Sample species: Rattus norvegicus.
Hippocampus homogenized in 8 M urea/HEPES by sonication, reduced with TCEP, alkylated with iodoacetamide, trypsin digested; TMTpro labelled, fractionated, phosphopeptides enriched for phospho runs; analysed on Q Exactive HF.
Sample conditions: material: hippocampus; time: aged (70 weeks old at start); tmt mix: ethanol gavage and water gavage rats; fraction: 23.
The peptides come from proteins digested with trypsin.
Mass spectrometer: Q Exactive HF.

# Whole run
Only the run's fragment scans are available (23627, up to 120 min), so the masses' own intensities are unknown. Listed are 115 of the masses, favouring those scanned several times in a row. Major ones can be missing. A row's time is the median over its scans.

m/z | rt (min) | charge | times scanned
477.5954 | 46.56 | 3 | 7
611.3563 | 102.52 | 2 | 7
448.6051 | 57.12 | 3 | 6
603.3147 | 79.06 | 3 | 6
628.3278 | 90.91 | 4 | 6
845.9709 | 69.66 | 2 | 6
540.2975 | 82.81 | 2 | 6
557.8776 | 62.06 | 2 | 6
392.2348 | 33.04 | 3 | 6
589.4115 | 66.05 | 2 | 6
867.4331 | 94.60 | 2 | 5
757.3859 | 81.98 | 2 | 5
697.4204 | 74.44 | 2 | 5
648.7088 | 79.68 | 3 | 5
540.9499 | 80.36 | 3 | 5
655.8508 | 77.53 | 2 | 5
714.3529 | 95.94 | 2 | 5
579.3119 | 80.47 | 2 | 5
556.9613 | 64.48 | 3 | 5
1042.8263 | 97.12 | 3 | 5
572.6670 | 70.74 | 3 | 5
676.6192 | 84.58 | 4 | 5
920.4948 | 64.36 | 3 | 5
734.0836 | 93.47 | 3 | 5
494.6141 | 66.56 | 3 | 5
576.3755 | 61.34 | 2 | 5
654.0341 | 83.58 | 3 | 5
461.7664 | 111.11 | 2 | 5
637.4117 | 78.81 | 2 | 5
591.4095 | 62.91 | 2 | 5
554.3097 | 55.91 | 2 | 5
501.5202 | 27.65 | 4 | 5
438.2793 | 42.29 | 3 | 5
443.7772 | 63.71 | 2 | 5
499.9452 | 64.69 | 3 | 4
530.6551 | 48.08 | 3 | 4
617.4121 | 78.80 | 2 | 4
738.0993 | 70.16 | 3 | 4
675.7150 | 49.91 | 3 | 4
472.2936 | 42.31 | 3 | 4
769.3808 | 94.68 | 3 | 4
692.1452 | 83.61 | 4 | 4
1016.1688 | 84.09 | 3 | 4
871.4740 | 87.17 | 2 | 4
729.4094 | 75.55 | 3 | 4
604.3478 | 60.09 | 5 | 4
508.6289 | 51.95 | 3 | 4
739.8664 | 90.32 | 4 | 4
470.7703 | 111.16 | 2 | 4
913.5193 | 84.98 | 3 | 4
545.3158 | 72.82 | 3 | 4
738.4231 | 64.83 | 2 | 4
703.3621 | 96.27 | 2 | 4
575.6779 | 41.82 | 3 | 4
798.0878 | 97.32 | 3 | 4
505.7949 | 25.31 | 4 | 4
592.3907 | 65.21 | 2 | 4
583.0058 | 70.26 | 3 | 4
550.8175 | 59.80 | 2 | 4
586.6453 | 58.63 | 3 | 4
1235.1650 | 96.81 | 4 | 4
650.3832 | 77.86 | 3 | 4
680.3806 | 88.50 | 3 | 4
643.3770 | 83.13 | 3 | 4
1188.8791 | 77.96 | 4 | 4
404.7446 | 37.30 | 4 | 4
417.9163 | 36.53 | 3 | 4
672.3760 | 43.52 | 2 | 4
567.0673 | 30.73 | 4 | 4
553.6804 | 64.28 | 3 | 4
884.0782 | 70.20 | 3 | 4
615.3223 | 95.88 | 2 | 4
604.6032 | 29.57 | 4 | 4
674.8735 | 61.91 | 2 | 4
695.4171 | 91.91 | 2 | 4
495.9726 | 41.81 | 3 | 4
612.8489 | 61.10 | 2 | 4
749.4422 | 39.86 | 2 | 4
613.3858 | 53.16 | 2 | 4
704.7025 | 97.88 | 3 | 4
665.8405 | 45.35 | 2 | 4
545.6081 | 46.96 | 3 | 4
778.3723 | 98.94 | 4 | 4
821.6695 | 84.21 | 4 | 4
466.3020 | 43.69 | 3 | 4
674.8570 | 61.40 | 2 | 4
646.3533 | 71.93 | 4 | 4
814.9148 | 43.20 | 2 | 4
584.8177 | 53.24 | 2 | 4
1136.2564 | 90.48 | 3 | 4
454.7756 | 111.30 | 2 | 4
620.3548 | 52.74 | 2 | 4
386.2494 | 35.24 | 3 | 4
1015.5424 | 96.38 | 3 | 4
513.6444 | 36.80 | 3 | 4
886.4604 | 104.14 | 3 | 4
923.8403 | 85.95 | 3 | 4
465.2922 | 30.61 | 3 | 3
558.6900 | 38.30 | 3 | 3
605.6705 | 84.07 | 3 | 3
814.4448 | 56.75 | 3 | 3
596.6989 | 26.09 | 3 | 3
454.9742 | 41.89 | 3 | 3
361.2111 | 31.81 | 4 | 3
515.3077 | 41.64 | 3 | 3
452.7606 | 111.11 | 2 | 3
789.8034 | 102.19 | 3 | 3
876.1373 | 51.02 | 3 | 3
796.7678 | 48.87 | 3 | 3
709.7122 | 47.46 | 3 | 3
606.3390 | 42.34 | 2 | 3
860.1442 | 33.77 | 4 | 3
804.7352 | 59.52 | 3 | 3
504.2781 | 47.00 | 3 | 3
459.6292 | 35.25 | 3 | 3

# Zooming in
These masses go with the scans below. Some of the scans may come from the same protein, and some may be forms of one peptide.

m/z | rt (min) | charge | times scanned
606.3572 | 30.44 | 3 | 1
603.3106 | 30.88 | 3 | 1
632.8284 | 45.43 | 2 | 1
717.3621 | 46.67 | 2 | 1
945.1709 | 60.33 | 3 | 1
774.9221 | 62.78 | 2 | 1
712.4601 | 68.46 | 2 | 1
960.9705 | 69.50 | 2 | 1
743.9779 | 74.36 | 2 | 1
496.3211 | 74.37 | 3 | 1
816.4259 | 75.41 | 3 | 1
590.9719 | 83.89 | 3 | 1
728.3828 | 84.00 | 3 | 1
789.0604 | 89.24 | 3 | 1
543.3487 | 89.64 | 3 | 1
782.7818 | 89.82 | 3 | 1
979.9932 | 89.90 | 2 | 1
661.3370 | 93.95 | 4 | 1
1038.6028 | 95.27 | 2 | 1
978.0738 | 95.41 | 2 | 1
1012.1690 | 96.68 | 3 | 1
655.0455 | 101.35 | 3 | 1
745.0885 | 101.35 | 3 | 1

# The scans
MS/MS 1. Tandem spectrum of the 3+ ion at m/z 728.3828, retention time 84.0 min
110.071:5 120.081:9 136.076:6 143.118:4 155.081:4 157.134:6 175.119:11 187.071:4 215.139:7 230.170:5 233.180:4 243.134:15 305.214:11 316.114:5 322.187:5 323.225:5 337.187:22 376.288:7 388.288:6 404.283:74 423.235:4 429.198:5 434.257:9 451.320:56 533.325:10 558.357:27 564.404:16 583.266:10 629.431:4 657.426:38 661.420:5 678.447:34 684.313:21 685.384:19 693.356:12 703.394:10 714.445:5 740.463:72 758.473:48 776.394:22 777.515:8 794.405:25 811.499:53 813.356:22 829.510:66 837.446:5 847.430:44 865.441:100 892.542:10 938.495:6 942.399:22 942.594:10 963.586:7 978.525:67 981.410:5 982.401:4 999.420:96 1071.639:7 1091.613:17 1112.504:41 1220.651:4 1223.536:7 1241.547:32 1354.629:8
Interpreted peaks: y1 (175.12) | y2 (322.19) | y3 (423.24) | y4 (583.27) | y5 (684.31) | y6 (813.36) | y7 (942.40) | y8 (999.42) | y9 (1112.50) | y10 (1241.55) | y11 (1354.63) | b1 (404.28) | b3 (558.36) | b4 (657.43) | b5 (758.47) | b6 (829.51) | b7 (942.59) | b8 (1071.64) | y8-H2O (981.41) | y8-NH3 (982.40) | y10-H2O (1223.54) | b5-H2O (740.46) | b6-H2O (811.50) | a1 (376.29) | a4 (629.43) | internal PG (155.08) | internal GE (187.07) | internal IE-CO (215.14) | internal IE (243.13) | internal GEE (316.11) | internal ELGE (429.20) | Imm-F (120.08) | whole tag (305.21)
Candidate peptides:
1) [TMTpro]-VPGVTAIELGEETC[Carbamidomethyl]TFR (prob. 0.99)
Protein: FMR1 autosomal homolog 2 (Fxr2, A0A8J8YNR6)

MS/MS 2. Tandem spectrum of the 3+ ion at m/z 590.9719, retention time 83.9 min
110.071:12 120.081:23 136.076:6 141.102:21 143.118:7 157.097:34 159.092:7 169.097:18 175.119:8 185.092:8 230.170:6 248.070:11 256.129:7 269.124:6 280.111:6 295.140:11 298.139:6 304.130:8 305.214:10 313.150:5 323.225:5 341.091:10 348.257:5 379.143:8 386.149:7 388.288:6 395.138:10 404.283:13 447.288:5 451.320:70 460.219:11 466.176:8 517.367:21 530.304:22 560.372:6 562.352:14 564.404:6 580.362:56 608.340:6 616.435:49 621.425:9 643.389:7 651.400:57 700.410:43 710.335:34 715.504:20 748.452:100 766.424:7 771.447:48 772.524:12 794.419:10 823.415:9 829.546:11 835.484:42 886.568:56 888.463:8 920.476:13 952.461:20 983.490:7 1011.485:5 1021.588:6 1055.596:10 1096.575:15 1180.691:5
Interpreted peaks: no ion series assigned
Candidate peptides: no confident match

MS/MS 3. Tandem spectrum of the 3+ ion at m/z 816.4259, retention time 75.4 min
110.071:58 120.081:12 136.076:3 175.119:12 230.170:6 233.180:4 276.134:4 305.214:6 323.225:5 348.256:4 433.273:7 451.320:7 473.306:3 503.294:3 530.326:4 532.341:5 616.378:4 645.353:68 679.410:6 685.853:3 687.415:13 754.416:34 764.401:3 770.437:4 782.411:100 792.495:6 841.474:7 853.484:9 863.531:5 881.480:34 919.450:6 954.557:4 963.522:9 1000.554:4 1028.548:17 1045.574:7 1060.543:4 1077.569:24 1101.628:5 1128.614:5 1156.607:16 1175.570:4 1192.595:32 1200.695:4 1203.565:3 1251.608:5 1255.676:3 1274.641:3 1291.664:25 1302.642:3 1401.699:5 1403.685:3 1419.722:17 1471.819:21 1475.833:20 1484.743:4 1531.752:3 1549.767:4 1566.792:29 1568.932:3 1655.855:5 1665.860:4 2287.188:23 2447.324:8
Interpreted peaks: y1 (175.12) | y4 (503.29) | y5 (616.38) | y6 (687.42) | y8 (963.52) | y9 (1077.57) | y10 (1192.60) | y11 (1291.66) | y12 (1419.72) | y13 (1566.79) | y14 (1665.86) | b2 (473.31) | b3 (530.33) | b4 (645.35) | b5 (782.41) | b6 (881.48) | b7 (1028.55) | b8 (1156.61) | b9 (1255.68) | b10²⁺ (685.85) | b11 (1484.74) | y9-NH3 (1060.54) | y10-NH3 (1175.57) | y11-NH3 (1274.64) | y12-H2O (1401.70) | y13-NH3 (1549.77) | b5-H2O (764.40) | a5 (754.42) | a6 (853.48) | a7 (1000.55) | a8 (1128.61) | internal FQ (276.13) | Imm-H (110.07) | Imm-F (120.08) | whole tag (305.21)
Candidate peptides:
1) [TMTpro]-PAGDHVFQVDNFEALNTIR (prob. 0.99)
Protein: Integrin subunit alpha D (Itgam, A0A0G2K4L8)

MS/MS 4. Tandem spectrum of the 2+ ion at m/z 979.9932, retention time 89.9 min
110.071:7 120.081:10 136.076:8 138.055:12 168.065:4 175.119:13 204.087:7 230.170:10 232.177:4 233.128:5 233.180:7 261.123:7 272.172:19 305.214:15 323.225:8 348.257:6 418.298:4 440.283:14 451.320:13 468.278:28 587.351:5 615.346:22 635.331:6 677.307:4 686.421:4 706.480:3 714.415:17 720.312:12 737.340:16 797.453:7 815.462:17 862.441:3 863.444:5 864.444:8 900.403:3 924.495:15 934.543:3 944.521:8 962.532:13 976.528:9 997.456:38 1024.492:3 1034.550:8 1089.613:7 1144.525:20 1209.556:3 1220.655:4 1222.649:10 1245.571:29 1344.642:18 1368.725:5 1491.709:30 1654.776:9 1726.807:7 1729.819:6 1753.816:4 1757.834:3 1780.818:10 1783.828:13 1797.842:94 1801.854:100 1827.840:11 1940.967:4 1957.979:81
Interpreted peaks: y1 (175.12) | y6 (737.34) | y7 (900.40) | y8 (997.46) | y9 (1144.53) | y10 (1245.57) | y11 (1344.64) | y12 (1491.71) | b1 (468.28) | b2 (615.35) | b3 (714.42) | b4 (815.46) | b5 (962.53) | b7 (1222.65) | y6-NH3 (720.31) | b4-H2O (797.45) | b5-H2O (944.52) | a1 (440.28) | a2 (587.35) | a3 (686.42) | Imm-F (120.08) | Imm-Y (136.08) | whole tag (305.21)
Candidate peptides:
1) [TMTpro]-YFVTFPYPYMNGR (prob. 0.99)
Protein: Leucine--tRNA ligase, cytoplasmic (Lars1, Q5PPJ6)

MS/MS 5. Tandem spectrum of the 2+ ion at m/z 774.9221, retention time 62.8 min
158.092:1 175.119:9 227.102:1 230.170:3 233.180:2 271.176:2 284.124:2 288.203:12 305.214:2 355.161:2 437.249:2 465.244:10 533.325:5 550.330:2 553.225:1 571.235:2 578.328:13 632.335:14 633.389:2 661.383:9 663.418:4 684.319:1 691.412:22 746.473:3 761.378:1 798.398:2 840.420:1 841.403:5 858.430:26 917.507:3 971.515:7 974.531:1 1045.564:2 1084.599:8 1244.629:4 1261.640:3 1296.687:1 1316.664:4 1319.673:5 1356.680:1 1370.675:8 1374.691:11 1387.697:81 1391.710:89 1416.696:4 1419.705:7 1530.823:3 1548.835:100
Interpreted peaks: y1 (175.12) | y2 (288.20) | y6 (632.34) | y7 (761.38) | y8 (858.43) | y9 (971.52) | y10 (1084.60) | b1 (465.24) | b2 (578.33) | b3 (691.41) | b5 (917.51) | b6 (974.53) | b7 (1045.56) | b9 (1261.64) | y1-NH3 (158.09) | y2-NH3 (271.18) | y8-H2O (840.42) | y8-NH3 (841.40) | a1 (437.25) | a2 (550.33) | a3 (663.42) | precursor (1548.84) | internal PEG (284.12) | internal PEGA (355.16) | internal PEGASE (571.24) | whole tag (305.21)
Candidate peptides:
1) [TMTpro]-C[Carbamidomethyl]LLPEGASELR (prob. 0.99)
Protein: Aminopeptidase B (Rnpep, O09175)

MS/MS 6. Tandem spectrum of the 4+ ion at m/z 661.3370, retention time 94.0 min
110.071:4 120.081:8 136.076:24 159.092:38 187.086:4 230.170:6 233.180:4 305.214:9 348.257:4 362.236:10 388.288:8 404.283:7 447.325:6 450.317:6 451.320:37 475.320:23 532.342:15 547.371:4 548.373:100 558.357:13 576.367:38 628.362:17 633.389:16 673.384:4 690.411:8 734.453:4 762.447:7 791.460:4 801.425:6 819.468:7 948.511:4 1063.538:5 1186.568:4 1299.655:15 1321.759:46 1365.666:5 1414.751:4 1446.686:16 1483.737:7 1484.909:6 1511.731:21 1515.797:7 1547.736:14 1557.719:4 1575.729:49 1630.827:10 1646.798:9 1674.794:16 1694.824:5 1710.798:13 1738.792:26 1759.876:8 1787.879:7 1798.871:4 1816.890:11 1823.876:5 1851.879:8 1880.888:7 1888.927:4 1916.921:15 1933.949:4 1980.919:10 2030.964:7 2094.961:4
Interpreted peaks: no ion series assigned
Candidate peptides: no reliable match

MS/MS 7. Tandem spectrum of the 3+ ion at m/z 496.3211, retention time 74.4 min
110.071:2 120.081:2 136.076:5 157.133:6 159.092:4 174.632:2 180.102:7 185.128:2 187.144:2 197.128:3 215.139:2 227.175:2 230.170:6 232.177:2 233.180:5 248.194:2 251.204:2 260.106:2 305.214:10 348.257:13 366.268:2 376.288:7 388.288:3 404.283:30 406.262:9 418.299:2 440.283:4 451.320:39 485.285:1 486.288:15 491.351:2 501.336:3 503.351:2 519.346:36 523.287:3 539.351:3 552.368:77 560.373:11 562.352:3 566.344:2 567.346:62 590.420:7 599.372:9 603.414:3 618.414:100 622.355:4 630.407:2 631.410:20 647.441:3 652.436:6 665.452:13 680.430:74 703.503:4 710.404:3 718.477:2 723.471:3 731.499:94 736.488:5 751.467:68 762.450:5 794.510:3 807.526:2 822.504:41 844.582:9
Interpreted peaks: y1 (451.32) | y2 (552.37) | y3 (665.45) | y4 (736.49) | y5 (807.53) | b1 (404.28) | b2 (567.35) | b3 (680.43) | b4 (751.47) | b5 (822.50) | y3-H2O (647.44) | y4-H2O (718.48) | a1 (376.29) | a2 (539.35) | a3 (652.44) | a4 (723.47) | a5 (794.51) | internal LA-CO (157.13) | internal LA (185.13) | internal IT-CO (187.14) | internal IT-H2O (197.13) | internal IT (215.14) | Imm-Y (136.08) | whole tag (305.21)
Candidate peptides:
1) [TMTpro]-VYLAAITK[TMTpro] (prob. 0.99)
Protein: WASH complex subunit 5 (Washc5, A0A8I6AFP0)

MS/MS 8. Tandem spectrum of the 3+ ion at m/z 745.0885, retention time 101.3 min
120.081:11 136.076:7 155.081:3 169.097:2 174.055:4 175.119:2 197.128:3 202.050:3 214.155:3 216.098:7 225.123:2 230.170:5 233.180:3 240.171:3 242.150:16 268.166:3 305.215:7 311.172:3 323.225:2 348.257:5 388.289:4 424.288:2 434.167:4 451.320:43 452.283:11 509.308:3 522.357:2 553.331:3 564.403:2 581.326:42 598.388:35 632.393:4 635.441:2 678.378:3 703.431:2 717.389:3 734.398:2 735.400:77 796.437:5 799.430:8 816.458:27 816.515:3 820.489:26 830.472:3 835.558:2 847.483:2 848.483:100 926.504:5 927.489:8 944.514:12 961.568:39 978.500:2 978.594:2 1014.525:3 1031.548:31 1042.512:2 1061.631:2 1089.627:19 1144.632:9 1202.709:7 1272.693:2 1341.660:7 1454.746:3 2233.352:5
Interpreted peaks: no ion series assigned
Candidate peptides: unknown

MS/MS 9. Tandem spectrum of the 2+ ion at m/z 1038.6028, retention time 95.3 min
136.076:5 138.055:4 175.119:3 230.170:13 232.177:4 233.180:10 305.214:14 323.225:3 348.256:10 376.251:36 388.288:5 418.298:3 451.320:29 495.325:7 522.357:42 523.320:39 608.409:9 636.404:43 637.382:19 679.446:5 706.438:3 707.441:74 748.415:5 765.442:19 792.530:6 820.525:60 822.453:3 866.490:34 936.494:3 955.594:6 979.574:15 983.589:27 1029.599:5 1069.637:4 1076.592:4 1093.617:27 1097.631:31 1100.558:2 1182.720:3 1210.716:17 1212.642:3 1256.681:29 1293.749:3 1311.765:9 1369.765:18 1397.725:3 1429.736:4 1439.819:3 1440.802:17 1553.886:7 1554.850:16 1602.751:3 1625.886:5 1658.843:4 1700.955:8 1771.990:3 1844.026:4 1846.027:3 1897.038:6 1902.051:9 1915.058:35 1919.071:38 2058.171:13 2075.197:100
Interpreted peaks: y1 (451.32) | y2 (522.36) | y3 (637.38) | y4 (765.44) | y5 (866.49) | y6 (979.57) | y7 (1093.62) | y8 (1256.68) | y9 (1369.77) | y10 (1440.80) | y11 (1553.89) | y12 (1700.96) | b1 (376.25) | b2 (523.32) | b3 (636.40) | b4 (707.44) | b5 (820.53) | b6 (983.59) | b7 (1097.63) | b8 (1210.72) | b9 (1311.77) | b10 (1439.82) | b11 (1554.85) | b12 (1625.89) | y4-NH3 (748.42) | y7-NH3 (1076.59) | b9-H2O (1293.75) | a1 (348.26) | a2 (495.33) | a3 (608.41) | a4 (679.45) | a5 (792.53) | a6 (955.59) | a7 (1069.64) | a8 (1182.72) | precursor-H2O²⁺ (1029.60) | Imm-Y (136.08) | whole tag (305.21)
Candidate peptides:
1) [TMTpro]-AFLALYNLTQDAK[TMTpro] (prob. 0.99)
Protein: Glutathione S-transferase LANCL1 (Lancl1, Q9QX69)

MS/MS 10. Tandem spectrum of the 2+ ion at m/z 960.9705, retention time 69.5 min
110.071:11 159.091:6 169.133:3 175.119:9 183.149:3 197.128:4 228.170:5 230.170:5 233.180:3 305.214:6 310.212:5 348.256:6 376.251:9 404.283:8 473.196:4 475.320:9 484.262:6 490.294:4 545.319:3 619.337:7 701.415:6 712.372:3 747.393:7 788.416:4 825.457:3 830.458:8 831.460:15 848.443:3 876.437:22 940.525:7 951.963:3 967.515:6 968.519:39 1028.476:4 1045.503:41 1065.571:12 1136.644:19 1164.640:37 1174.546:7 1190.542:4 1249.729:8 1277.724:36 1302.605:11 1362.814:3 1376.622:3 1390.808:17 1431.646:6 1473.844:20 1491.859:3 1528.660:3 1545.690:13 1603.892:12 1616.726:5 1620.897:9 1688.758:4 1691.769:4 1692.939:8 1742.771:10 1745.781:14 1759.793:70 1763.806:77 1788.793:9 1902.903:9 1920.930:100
Interpreted peaks: y1 (175.12) | y4 (545.32) | y6 (788.42) | y8 (1045.50) | y9 (1174.55) | y10 (1302.61) | y11 (1431.65) | y12 (1545.69) | b1 (376.25) | b2 (490.29) | b3 (619.34) | b4 (747.39) | b5 (876.44) | b8 (1190.54) | b9 (1376.62) | y8-NH3 (1028.48) | y12-NH3 (1528.66) | a1 (348.26) | a5 (848.44) | precursor-H2O²⁺ (951.96) | precursor (1920.93) | Imm-W (159.09) | whole tag (305.21)
Candidate peptides:
1) [TMTpro]-ANEQEPC[Carbamidomethyl]GWWLAR (prob. 0.99)
Protein: FMR1 autosomal homolog 2 (Fxr2, A0A8J8YNR6)

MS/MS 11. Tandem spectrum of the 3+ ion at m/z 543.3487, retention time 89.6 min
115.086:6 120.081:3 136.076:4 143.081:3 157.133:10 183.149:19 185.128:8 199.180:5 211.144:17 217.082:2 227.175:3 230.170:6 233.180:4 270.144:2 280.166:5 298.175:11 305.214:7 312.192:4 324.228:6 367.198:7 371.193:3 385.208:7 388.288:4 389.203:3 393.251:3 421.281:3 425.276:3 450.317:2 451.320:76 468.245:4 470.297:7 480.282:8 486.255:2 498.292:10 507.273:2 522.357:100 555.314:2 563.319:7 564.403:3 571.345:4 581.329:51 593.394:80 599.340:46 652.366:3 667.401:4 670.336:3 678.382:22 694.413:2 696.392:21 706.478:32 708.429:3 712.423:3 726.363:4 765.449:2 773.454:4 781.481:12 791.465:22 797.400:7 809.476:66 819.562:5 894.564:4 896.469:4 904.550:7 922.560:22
Interpreted peaks: no ion series assigned
Candidate peptides: unknown

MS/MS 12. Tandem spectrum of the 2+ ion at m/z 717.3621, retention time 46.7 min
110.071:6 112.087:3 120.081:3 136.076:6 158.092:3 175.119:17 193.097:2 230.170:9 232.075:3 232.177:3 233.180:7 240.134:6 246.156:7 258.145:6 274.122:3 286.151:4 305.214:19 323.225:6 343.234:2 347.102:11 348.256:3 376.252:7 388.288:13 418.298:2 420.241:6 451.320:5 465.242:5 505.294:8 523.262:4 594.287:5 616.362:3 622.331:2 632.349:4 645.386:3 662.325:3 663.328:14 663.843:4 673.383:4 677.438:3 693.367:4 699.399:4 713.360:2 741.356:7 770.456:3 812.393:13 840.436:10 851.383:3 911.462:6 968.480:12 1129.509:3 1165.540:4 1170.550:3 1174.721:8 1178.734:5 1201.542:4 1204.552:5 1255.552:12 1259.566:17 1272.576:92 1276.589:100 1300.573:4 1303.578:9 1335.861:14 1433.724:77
Interpreted peaks: y1 (175.12) | y4 (523.26) | y5 (622.33) | y6 (693.37) | y7 (840.44) | b1 (465.24) | b2 (594.29) | b3 (741.36) | b4 (812.39) | b5 (911.46) | b6 (968.48) | y1-NH3 (158.09) | y2-NH3 (286.15) | a3 (713.36) | precursor (1433.72) | Imm-R-NH3 (112.09) | Imm-F (120.08) | Imm-Y (136.08) | whole tag (305.21)
Candidate peptides:
1) [TMTpro]-C[Carbamidomethyl]EFAVGYQR (prob. 0.99)
Protein: Leucine--tRNA ligase, cytoplasmic (Lars1, Q5PPJ6)

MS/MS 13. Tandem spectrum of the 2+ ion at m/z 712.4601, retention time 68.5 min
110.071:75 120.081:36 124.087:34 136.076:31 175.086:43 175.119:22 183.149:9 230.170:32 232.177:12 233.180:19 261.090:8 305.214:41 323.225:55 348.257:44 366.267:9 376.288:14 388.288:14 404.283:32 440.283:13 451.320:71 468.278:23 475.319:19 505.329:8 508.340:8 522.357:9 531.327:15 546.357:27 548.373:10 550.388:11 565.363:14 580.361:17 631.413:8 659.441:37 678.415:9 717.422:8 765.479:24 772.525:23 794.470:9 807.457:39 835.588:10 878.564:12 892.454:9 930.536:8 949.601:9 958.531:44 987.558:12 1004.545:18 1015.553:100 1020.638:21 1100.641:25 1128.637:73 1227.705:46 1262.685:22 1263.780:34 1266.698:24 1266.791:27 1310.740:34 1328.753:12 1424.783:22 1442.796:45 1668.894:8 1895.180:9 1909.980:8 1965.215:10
Interpreted peaks: y1 (451.32) | y2 (508.34) | y3 (565.36) | y5 (765.48) | y6 (878.56) | y7 (949.60) | y8 (1020.64) | b1 (404.28) | b2 (475.32) | b3 (546.36) | b4 (659.44) | b5 (772.53) | a1 (376.29) | whole tag (305.21)
Candidate peptides:
1) [TMTpro]-VAALISGGK[TMTpro] (prob. 0.99)
Protein: Diphthine--ammonia ligase (Dph6, Q5M9F5)

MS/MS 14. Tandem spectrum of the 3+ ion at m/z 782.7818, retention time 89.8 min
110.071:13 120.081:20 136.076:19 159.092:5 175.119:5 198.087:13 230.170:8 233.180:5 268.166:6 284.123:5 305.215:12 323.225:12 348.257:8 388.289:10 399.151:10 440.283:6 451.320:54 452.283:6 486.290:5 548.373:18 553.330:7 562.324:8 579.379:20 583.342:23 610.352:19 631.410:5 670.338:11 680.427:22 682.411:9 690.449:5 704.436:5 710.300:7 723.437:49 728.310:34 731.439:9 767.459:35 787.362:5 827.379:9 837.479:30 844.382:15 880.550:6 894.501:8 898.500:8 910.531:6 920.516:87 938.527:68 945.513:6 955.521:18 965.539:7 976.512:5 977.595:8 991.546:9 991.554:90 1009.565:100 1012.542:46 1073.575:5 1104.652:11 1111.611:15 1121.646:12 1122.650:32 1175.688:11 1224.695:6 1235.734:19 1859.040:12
Interpreted peaks: y1 (451.32) | y2 (579.38) | y3 (680.43) | y4 (767.46) | y5 (898.50) | y6 (955.52) | y7 (1012.54) | y8 (1111.61) | y9 (1224.70) | b1 (452.28) | b2 (553.33) | b3 (610.35) | b4 (723.44) | b5 (837.48) | b6 (938.53) | b7 (1009.57) | b8 (1122.65) | b9 (1235.73) | b6-H2O (920.52) | b7-H2O (991.55) | a6 (910.53) | Imm-F (120.08) | whole tag (305.22)
Candidate peptides:
1) [TMTpro]-FTGINTAILVGGMSTQK[TMTpro] (prob. 0.99)
Protein: ATP-dependent RNA helicase (Ddx24, A0A8I6AFW4)

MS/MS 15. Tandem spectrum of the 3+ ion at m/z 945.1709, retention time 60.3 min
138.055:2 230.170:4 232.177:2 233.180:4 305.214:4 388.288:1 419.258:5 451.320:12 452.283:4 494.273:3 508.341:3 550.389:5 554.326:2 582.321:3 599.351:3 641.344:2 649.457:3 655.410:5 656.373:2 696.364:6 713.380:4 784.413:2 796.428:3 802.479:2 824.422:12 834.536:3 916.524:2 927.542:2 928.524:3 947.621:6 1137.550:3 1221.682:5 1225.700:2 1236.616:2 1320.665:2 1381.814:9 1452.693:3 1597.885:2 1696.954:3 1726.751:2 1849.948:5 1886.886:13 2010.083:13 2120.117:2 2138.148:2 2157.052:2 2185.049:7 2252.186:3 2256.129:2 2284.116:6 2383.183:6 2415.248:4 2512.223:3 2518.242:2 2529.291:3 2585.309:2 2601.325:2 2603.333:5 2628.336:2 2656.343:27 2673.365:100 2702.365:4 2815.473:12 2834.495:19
Interpreted peaks: y1 (451.32) | y2 (550.39) | y3 (649.46) | y5 (834.54) | y6 (947.62) | y8 (1225.70) | y9 (1381.81) | y11 (1597.89) | y12 (1696.95) | y15 (2010.08) | y16 (2138.15) | y16³⁺ (713.38) | y17 (2252.19) | y18 (2415.25) | b1 (419.26) | b2 (582.32) | b3 (696.36) | b4 (824.42) | b7 (1137.55) | b8 (1236.62) | b10 (1452.69) | b13 (1886.89) | b16 (2185.05) | b17 (2284.12) | b18 (2383.18) | y16-H2O (2120.12) | a2 (554.33) | a4 (796.43) | a16 (2157.05) | a17 (2256.13) | whole tag (305.21)
Candidate peptides:
1) [TMTpro]-NYNQPSEVTDRYDLGQVVK[TMTpro] (prob. 0.99)
Protein: CaM kinase-like vesicle-associated protein (Camkv, Q63092)

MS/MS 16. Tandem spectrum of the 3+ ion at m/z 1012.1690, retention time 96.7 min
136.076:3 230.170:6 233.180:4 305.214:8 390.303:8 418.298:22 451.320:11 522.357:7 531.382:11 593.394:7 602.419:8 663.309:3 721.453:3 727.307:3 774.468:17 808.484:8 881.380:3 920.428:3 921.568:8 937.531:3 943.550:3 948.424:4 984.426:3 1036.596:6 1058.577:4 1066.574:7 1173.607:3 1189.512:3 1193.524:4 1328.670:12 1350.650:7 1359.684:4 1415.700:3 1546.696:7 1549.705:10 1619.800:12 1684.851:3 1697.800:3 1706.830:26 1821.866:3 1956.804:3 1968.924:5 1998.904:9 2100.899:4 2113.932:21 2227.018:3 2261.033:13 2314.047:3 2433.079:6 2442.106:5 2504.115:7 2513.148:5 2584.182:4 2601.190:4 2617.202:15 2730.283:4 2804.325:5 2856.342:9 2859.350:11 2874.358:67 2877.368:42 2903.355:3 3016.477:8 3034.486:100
Interpreted peaks: no ion series assigned
Candidate peptides: no peptide assigned

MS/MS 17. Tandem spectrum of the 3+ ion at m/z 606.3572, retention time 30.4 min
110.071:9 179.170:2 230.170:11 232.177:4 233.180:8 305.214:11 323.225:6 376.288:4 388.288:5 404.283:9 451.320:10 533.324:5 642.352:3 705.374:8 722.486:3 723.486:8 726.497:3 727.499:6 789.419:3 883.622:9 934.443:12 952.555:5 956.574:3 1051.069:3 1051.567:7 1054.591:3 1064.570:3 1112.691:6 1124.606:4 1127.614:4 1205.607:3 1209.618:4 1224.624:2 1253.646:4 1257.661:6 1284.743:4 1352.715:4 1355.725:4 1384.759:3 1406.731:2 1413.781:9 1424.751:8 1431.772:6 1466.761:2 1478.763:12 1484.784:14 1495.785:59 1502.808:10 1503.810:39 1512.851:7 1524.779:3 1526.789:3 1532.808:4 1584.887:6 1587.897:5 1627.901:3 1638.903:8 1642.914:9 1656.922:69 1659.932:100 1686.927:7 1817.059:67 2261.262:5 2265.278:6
Interpreted peaks: y1 (451.32) | y2 (883.62) | y4 (1112.69) | y6 (1284.74) | y7 (1413.78) | b1 (404.28) | b2 (533.32) | b4 (705.37) | b6 (934.44) | a1 (376.29) | precursor (1817.06) | whole tag (305.21)
Candidate peptides:
1) [TMTpro]-VEGDNDK[TMTpro]K[TMTpro] (prob. 0.90)
Protein: FMR1 autosomal homolog 2 (Fxr2, A0A8J8YNR6)

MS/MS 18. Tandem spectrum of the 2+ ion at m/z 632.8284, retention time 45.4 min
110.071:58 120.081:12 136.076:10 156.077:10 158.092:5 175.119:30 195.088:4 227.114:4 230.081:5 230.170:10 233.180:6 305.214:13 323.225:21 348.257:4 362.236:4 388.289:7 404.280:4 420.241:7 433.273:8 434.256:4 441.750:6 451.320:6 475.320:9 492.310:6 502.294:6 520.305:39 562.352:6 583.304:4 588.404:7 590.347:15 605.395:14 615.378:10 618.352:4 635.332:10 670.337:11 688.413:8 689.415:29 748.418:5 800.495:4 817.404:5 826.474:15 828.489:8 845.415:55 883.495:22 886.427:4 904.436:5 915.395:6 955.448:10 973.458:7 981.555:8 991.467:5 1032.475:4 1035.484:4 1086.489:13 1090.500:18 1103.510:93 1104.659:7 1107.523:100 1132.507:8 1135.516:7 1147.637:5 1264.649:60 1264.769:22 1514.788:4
Interpreted peaks: y1 (175.12) | y7 (845.42) | b1 (420.24) | b2 (583.30) | b3 (670.34) | b4 (817.40) | b5 (904.44) | b6 (991.47) | y1-NH3 (158.09) | b5-H2O (886.43) | b6-H2O (973.46) | precursor (1264.65) | Imm-F (120.08) | Imm-Y (136.08) | whole tag (305.21)
Candidate peptides:
1) [TMTpro]-DYSFSSVR (prob. 0.99)
Protein: Tetratricopeptide repeat protein 5 (Ttc5, Q5BK48)

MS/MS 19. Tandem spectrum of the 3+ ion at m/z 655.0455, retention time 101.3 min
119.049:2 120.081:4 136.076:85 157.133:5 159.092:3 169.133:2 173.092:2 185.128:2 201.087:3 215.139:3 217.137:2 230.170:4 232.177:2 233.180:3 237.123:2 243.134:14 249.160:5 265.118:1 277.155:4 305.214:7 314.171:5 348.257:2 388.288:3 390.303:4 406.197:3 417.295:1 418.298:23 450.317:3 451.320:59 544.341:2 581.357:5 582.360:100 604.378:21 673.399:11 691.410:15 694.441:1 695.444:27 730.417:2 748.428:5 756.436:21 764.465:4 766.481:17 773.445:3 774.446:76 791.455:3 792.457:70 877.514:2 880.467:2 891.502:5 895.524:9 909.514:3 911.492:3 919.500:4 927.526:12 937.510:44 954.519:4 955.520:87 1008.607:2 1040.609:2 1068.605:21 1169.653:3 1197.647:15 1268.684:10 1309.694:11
Interpreted peaks: y1 (451.32) | y2 (582.36) | y3 (695.44) | y4 (766.48) | y5 (895.52) | y6 (1008.61) | b1 (418.30) | b2 (604.38) | b3 (691.41) | b4 (792.46) | b5 (955.52) | b6 (1068.61) | b7 (1197.65) | b8 (1268.68) | y5-H2O (877.51) | b3-H2O (673.40) | b4-H2O (774.45) | b5-H2O (937.51) | a1 (390.30) | a4 (764.47) | a5 (927.53) | a6 (1040.61) | a7 (1169.65) | internal AI-CO (157.13) | internal EA-CO (173.09) | internal AI (185.13) | internal EA (201.09) | internal LE-CO (215.14) | internal TY-CO (237.12) | internal LE (243.13) | internal YL-CO (249.16) | internal TY (265.12) | internal YL (277.16) | internal LEA (314.17) | internal YLE (406.20) | Imm-Y (136.08) | Imm-W (159.09) | whole tag (305.21)
Candidate peptides:
1) [TMTpro]-IWSTYLEAIMK[TMTpro] (prob. 0.99)
Protein: WASH complex subunit 5 (Washc5, A0A8I6AFP0)

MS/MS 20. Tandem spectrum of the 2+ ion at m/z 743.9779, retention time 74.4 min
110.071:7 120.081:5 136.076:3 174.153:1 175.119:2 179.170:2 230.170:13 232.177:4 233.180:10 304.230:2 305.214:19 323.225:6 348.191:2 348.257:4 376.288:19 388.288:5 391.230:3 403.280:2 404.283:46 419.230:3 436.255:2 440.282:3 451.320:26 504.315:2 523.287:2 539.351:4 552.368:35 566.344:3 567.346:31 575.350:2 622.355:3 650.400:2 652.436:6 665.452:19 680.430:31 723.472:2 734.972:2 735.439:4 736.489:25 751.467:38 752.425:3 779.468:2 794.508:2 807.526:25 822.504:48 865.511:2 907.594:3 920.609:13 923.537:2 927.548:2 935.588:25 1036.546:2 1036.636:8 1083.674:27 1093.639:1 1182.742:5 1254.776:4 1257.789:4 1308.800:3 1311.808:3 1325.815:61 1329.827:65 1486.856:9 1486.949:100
The same neutral mass as scan 7, at another charge and at about the same time. Shared peaks include scan 7's b3, b4, b5, y1, y2, y3, y4 and y5.
Interpreted peaks: y1 (451.32) | y2 (552.37) | y3 (665.45) | y4 (736.49) | y5 (807.53) | y6 (920.61) | y7 (1083.67) | b1 (404.28) | b2 (567.35) | b3 (680.43) | b4 (751.47) | b5 (822.50) | b6 (935.59) | b7 (1036.64) | a1 (376.29) | a2 (539.35) | a3 (652.44) | a4 (723.47) | a5 (794.51) | a6 (907.59) | precursor-H2O²⁺ (734.97) | precursor (1486.95) | internal YLA (348.19) | internal YLAA (419.23) | Imm-Y (136.08) | whole tag (305.21)
Candidate peptides:
1) [TMTpro]-VYLAAITK[TMTpro] (prob. 0.99)
Protein: WASH complex subunit 5 (Washc5, A0A8I6AFP0)

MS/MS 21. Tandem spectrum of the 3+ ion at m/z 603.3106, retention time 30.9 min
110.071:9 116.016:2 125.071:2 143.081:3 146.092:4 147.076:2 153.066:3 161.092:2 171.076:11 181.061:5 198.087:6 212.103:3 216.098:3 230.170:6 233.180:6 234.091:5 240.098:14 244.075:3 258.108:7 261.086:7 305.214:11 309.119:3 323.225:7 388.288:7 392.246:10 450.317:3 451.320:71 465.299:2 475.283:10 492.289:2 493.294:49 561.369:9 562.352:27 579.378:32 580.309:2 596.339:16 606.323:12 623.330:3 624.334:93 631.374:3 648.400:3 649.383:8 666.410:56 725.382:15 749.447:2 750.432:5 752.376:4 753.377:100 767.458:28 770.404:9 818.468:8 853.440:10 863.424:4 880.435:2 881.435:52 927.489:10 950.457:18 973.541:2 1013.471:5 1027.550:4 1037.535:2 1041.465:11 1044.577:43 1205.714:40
Interpreted peaks: y1 (451.32) | y2 (579.38) | y3 (666.41) | y4 (767.46) | y5 (927.49) | b1 (392.25) | b2 (493.29) | b3 (624.33) | b4 (753.38) | b5 (881.44) | b6 (1041.47) | y2-H2O (561.37) | y2-NH3 (562.35) | y3-H2O (648.40) | y3-NH3 (649.38) | y4-H2O (749.45) | y4-NH3 (750.43) | y6-H2O (1037.54) | b2-H2O (475.28) | b3-H2O (606.32) | b5-H2O (863.42) | a2 (465.30) | a3 (596.34) | a4 (725.38) | a5 (853.44) | a6 (1013.47) | internal SQ-H2O (198.09) | internal SQ (216.10) | internal EQ-H2O (240.10) | internal EQ (258.11) | whole tag (305.21)
Candidate peptides:
1) [TMTpro]-STMEQC[Carbamidomethyl]TSQK[TMTpro] (prob. 0.99)
Protein: WASH complex subunit 5 (Washc5, A0A8I6AFP0)

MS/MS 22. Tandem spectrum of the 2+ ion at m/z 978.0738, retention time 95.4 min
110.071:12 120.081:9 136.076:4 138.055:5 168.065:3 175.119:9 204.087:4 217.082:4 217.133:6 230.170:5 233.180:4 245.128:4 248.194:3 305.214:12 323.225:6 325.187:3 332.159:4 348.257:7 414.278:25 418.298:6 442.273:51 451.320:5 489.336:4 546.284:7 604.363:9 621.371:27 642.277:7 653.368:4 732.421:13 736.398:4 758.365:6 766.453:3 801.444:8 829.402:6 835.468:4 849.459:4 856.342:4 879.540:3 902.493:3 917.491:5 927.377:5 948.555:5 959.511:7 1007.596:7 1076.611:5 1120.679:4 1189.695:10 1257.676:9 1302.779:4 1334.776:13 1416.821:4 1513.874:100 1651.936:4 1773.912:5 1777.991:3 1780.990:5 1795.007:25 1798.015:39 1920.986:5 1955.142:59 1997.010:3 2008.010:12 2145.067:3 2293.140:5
Interpreted peaks: y1 (175.12) | y5 (621.37) | y6 (736.40) | y7 (835.47) | y8 (948.56) | y9 (1076.61) | y10 (1189.70) | y11 (1302.78) | y12 (1416.82) | y13 (1513.87) | b1 (442.27) | b3 (653.37) | b4 (766.45) | b5 (879.54) | b6 (1007.60) | b7 (1120.68) | b9 (1334.78) | a1 (414.28) | precursor (1955.14) | internal PNI (325.19) | Imm-H (110.07) | Imm-F (120.08) | whole tag (305.21)
Candidate peptides:
1) [TMTpro]-HPNILQLVDVFVTR (prob. 0.99)
Protein: CaM kinase-like vesicle-associated protein (Camkv, Q63092)

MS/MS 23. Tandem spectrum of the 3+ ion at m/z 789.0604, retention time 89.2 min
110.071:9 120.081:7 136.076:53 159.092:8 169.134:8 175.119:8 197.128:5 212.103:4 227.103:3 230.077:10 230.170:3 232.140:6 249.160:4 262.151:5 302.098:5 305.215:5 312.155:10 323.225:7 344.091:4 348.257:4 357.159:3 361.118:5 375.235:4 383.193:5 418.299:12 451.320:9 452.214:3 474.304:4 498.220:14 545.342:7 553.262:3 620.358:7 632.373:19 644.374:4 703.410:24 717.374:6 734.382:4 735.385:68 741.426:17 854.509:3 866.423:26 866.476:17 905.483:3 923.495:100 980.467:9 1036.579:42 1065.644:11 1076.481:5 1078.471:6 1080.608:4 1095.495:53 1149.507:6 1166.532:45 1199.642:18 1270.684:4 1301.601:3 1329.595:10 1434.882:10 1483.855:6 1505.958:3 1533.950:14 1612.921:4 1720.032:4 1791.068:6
Interpreted peaks: y1 (175.12) | y2 (262.15) | y3 (375.24) | y4 (474.30) | y5 (545.34) | y6 (632.37) | y7 (703.41) | y8 (866.48) | y9 (923.50) | y10 (1036.58) | y11 (1199.64) | y12 (1270.68) | b1 (418.30) | b3 (620.36) | b4 (735.39) | b5 (866.42) | b6 (980.47) | b7 (1095.50) | b8 (1166.53) | b9 (1329.60) | y9-H2O (905.48) | b4-H2O (717.37) | b7-NH3 (1078.47) | b8-NH3 (1149.51) | a9 (1301.60) | internal ND (230.08) | internal DMN (361.12) | Imm-Y (136.08) | whole tag (305.22)
Candidate peptides:
1) [TMTpro]-IDSDMNDAYLGYASAVISR (prob. 0.99)
Protein: Integrin subunit alpha D (Itgam, A0A0G2K4L8)

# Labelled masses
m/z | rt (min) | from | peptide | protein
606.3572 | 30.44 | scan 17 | [TMTpro]-VEGDNDK[TMTpro]K[TMTpro] | Fxr2
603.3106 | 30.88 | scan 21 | [TMTpro]-STMEQC[Carbamidomethyl]TSQK[TMTpro] | Washc5
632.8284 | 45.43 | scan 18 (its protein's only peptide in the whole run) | [TMTpro]-DYSFSSVR | Ttc5 (rests on one peptide)
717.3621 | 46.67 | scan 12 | [TMTpro]-C[Carbamidomethyl]EFAVGYQR | Lars1
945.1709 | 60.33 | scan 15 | [TMTpro]-NYNQPSEVTDRYDLGQVVK[TMTpro] | Camkv
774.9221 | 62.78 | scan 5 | [TMTpro]-C[Carbamidomethyl]LLPEGASELR | Rnpep
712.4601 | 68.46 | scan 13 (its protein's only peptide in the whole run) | [TMTpro]-VAALISGGK[TMTpro] | Dph6 (rests on one peptide)
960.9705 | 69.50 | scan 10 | [TMTpro]-ANEQEPC[Carbamidomethyl]GWWLAR | Fxr2
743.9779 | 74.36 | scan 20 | [TMTpro]-VYLAAITK[TMTpro] | Washc5
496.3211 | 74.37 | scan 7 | [TMTpro]-VYLAAITK[TMTpro] | Washc5
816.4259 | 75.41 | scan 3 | [TMTpro]-PAGDHVFQVDNFEALNTIR | Itgam
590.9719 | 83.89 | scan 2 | unknown | -
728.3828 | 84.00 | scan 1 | [TMTpro]-VPGVTAIELGEETC[Carbamidomethyl]TFR | Fxr2
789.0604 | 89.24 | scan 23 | [TMTpro]-IDSDMNDAYLGYASAVISR | Itgam
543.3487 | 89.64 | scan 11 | unknown | -
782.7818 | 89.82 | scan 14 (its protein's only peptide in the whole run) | [TMTpro]-FTGINTAILVGGMSTQK[TMTpro] | Ddx24 (rests on one peptide)
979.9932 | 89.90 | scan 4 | [TMTpro]-YFVTFPYPYMNGR | Lars1
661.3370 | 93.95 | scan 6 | unknown | -
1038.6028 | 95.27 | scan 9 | [TMTpro]-AFLALYNLTQDAK[TMTpro] | Lancl1
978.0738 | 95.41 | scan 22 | [TMTpro]-HPNILQLVDVFVTR | Camkv
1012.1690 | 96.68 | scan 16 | unknown | -
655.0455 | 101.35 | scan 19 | [TMTpro]-IWSTYLEAIMK[TMTpro] | Washc5
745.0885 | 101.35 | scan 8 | unknown | -

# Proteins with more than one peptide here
- Scans 1, 10 and 17: 3 peptides of FMR1 autosomal homolog 2 (Fxr2, A0A8J8YNR6). These scans cover residues 155-167, 331-347 and 402-409 of its 749 residues.
- Scans 3 and 23: 2 peptides of Integrin subunit alpha D (Itgam, A0A0G2K4L8). These scans cover residues 307-325 and 395-413 of its 1152 residues.
- Scans 4 and 12: 2 peptides of Leucine--tRNA ligase, cytoplasmic (Lars1, Q5PPJ6). These scans cover residues 48-60 and 72-80 of its 1178 residues.
- Scans 7, 19, 20 and 21: 3 peptides of WASH complex subunit 5 (Washc5, A0A8I6AFP0). These scans cover residues 929-936, 940-950 and 1105-1114 of its 1161 residues.
- Scans 15 and 22: 2 peptides of CaM kinase-like vesicle-associated protein (Camkv, Q63092). These scans cover residues 13-31 and 79-92 of its 504 residues.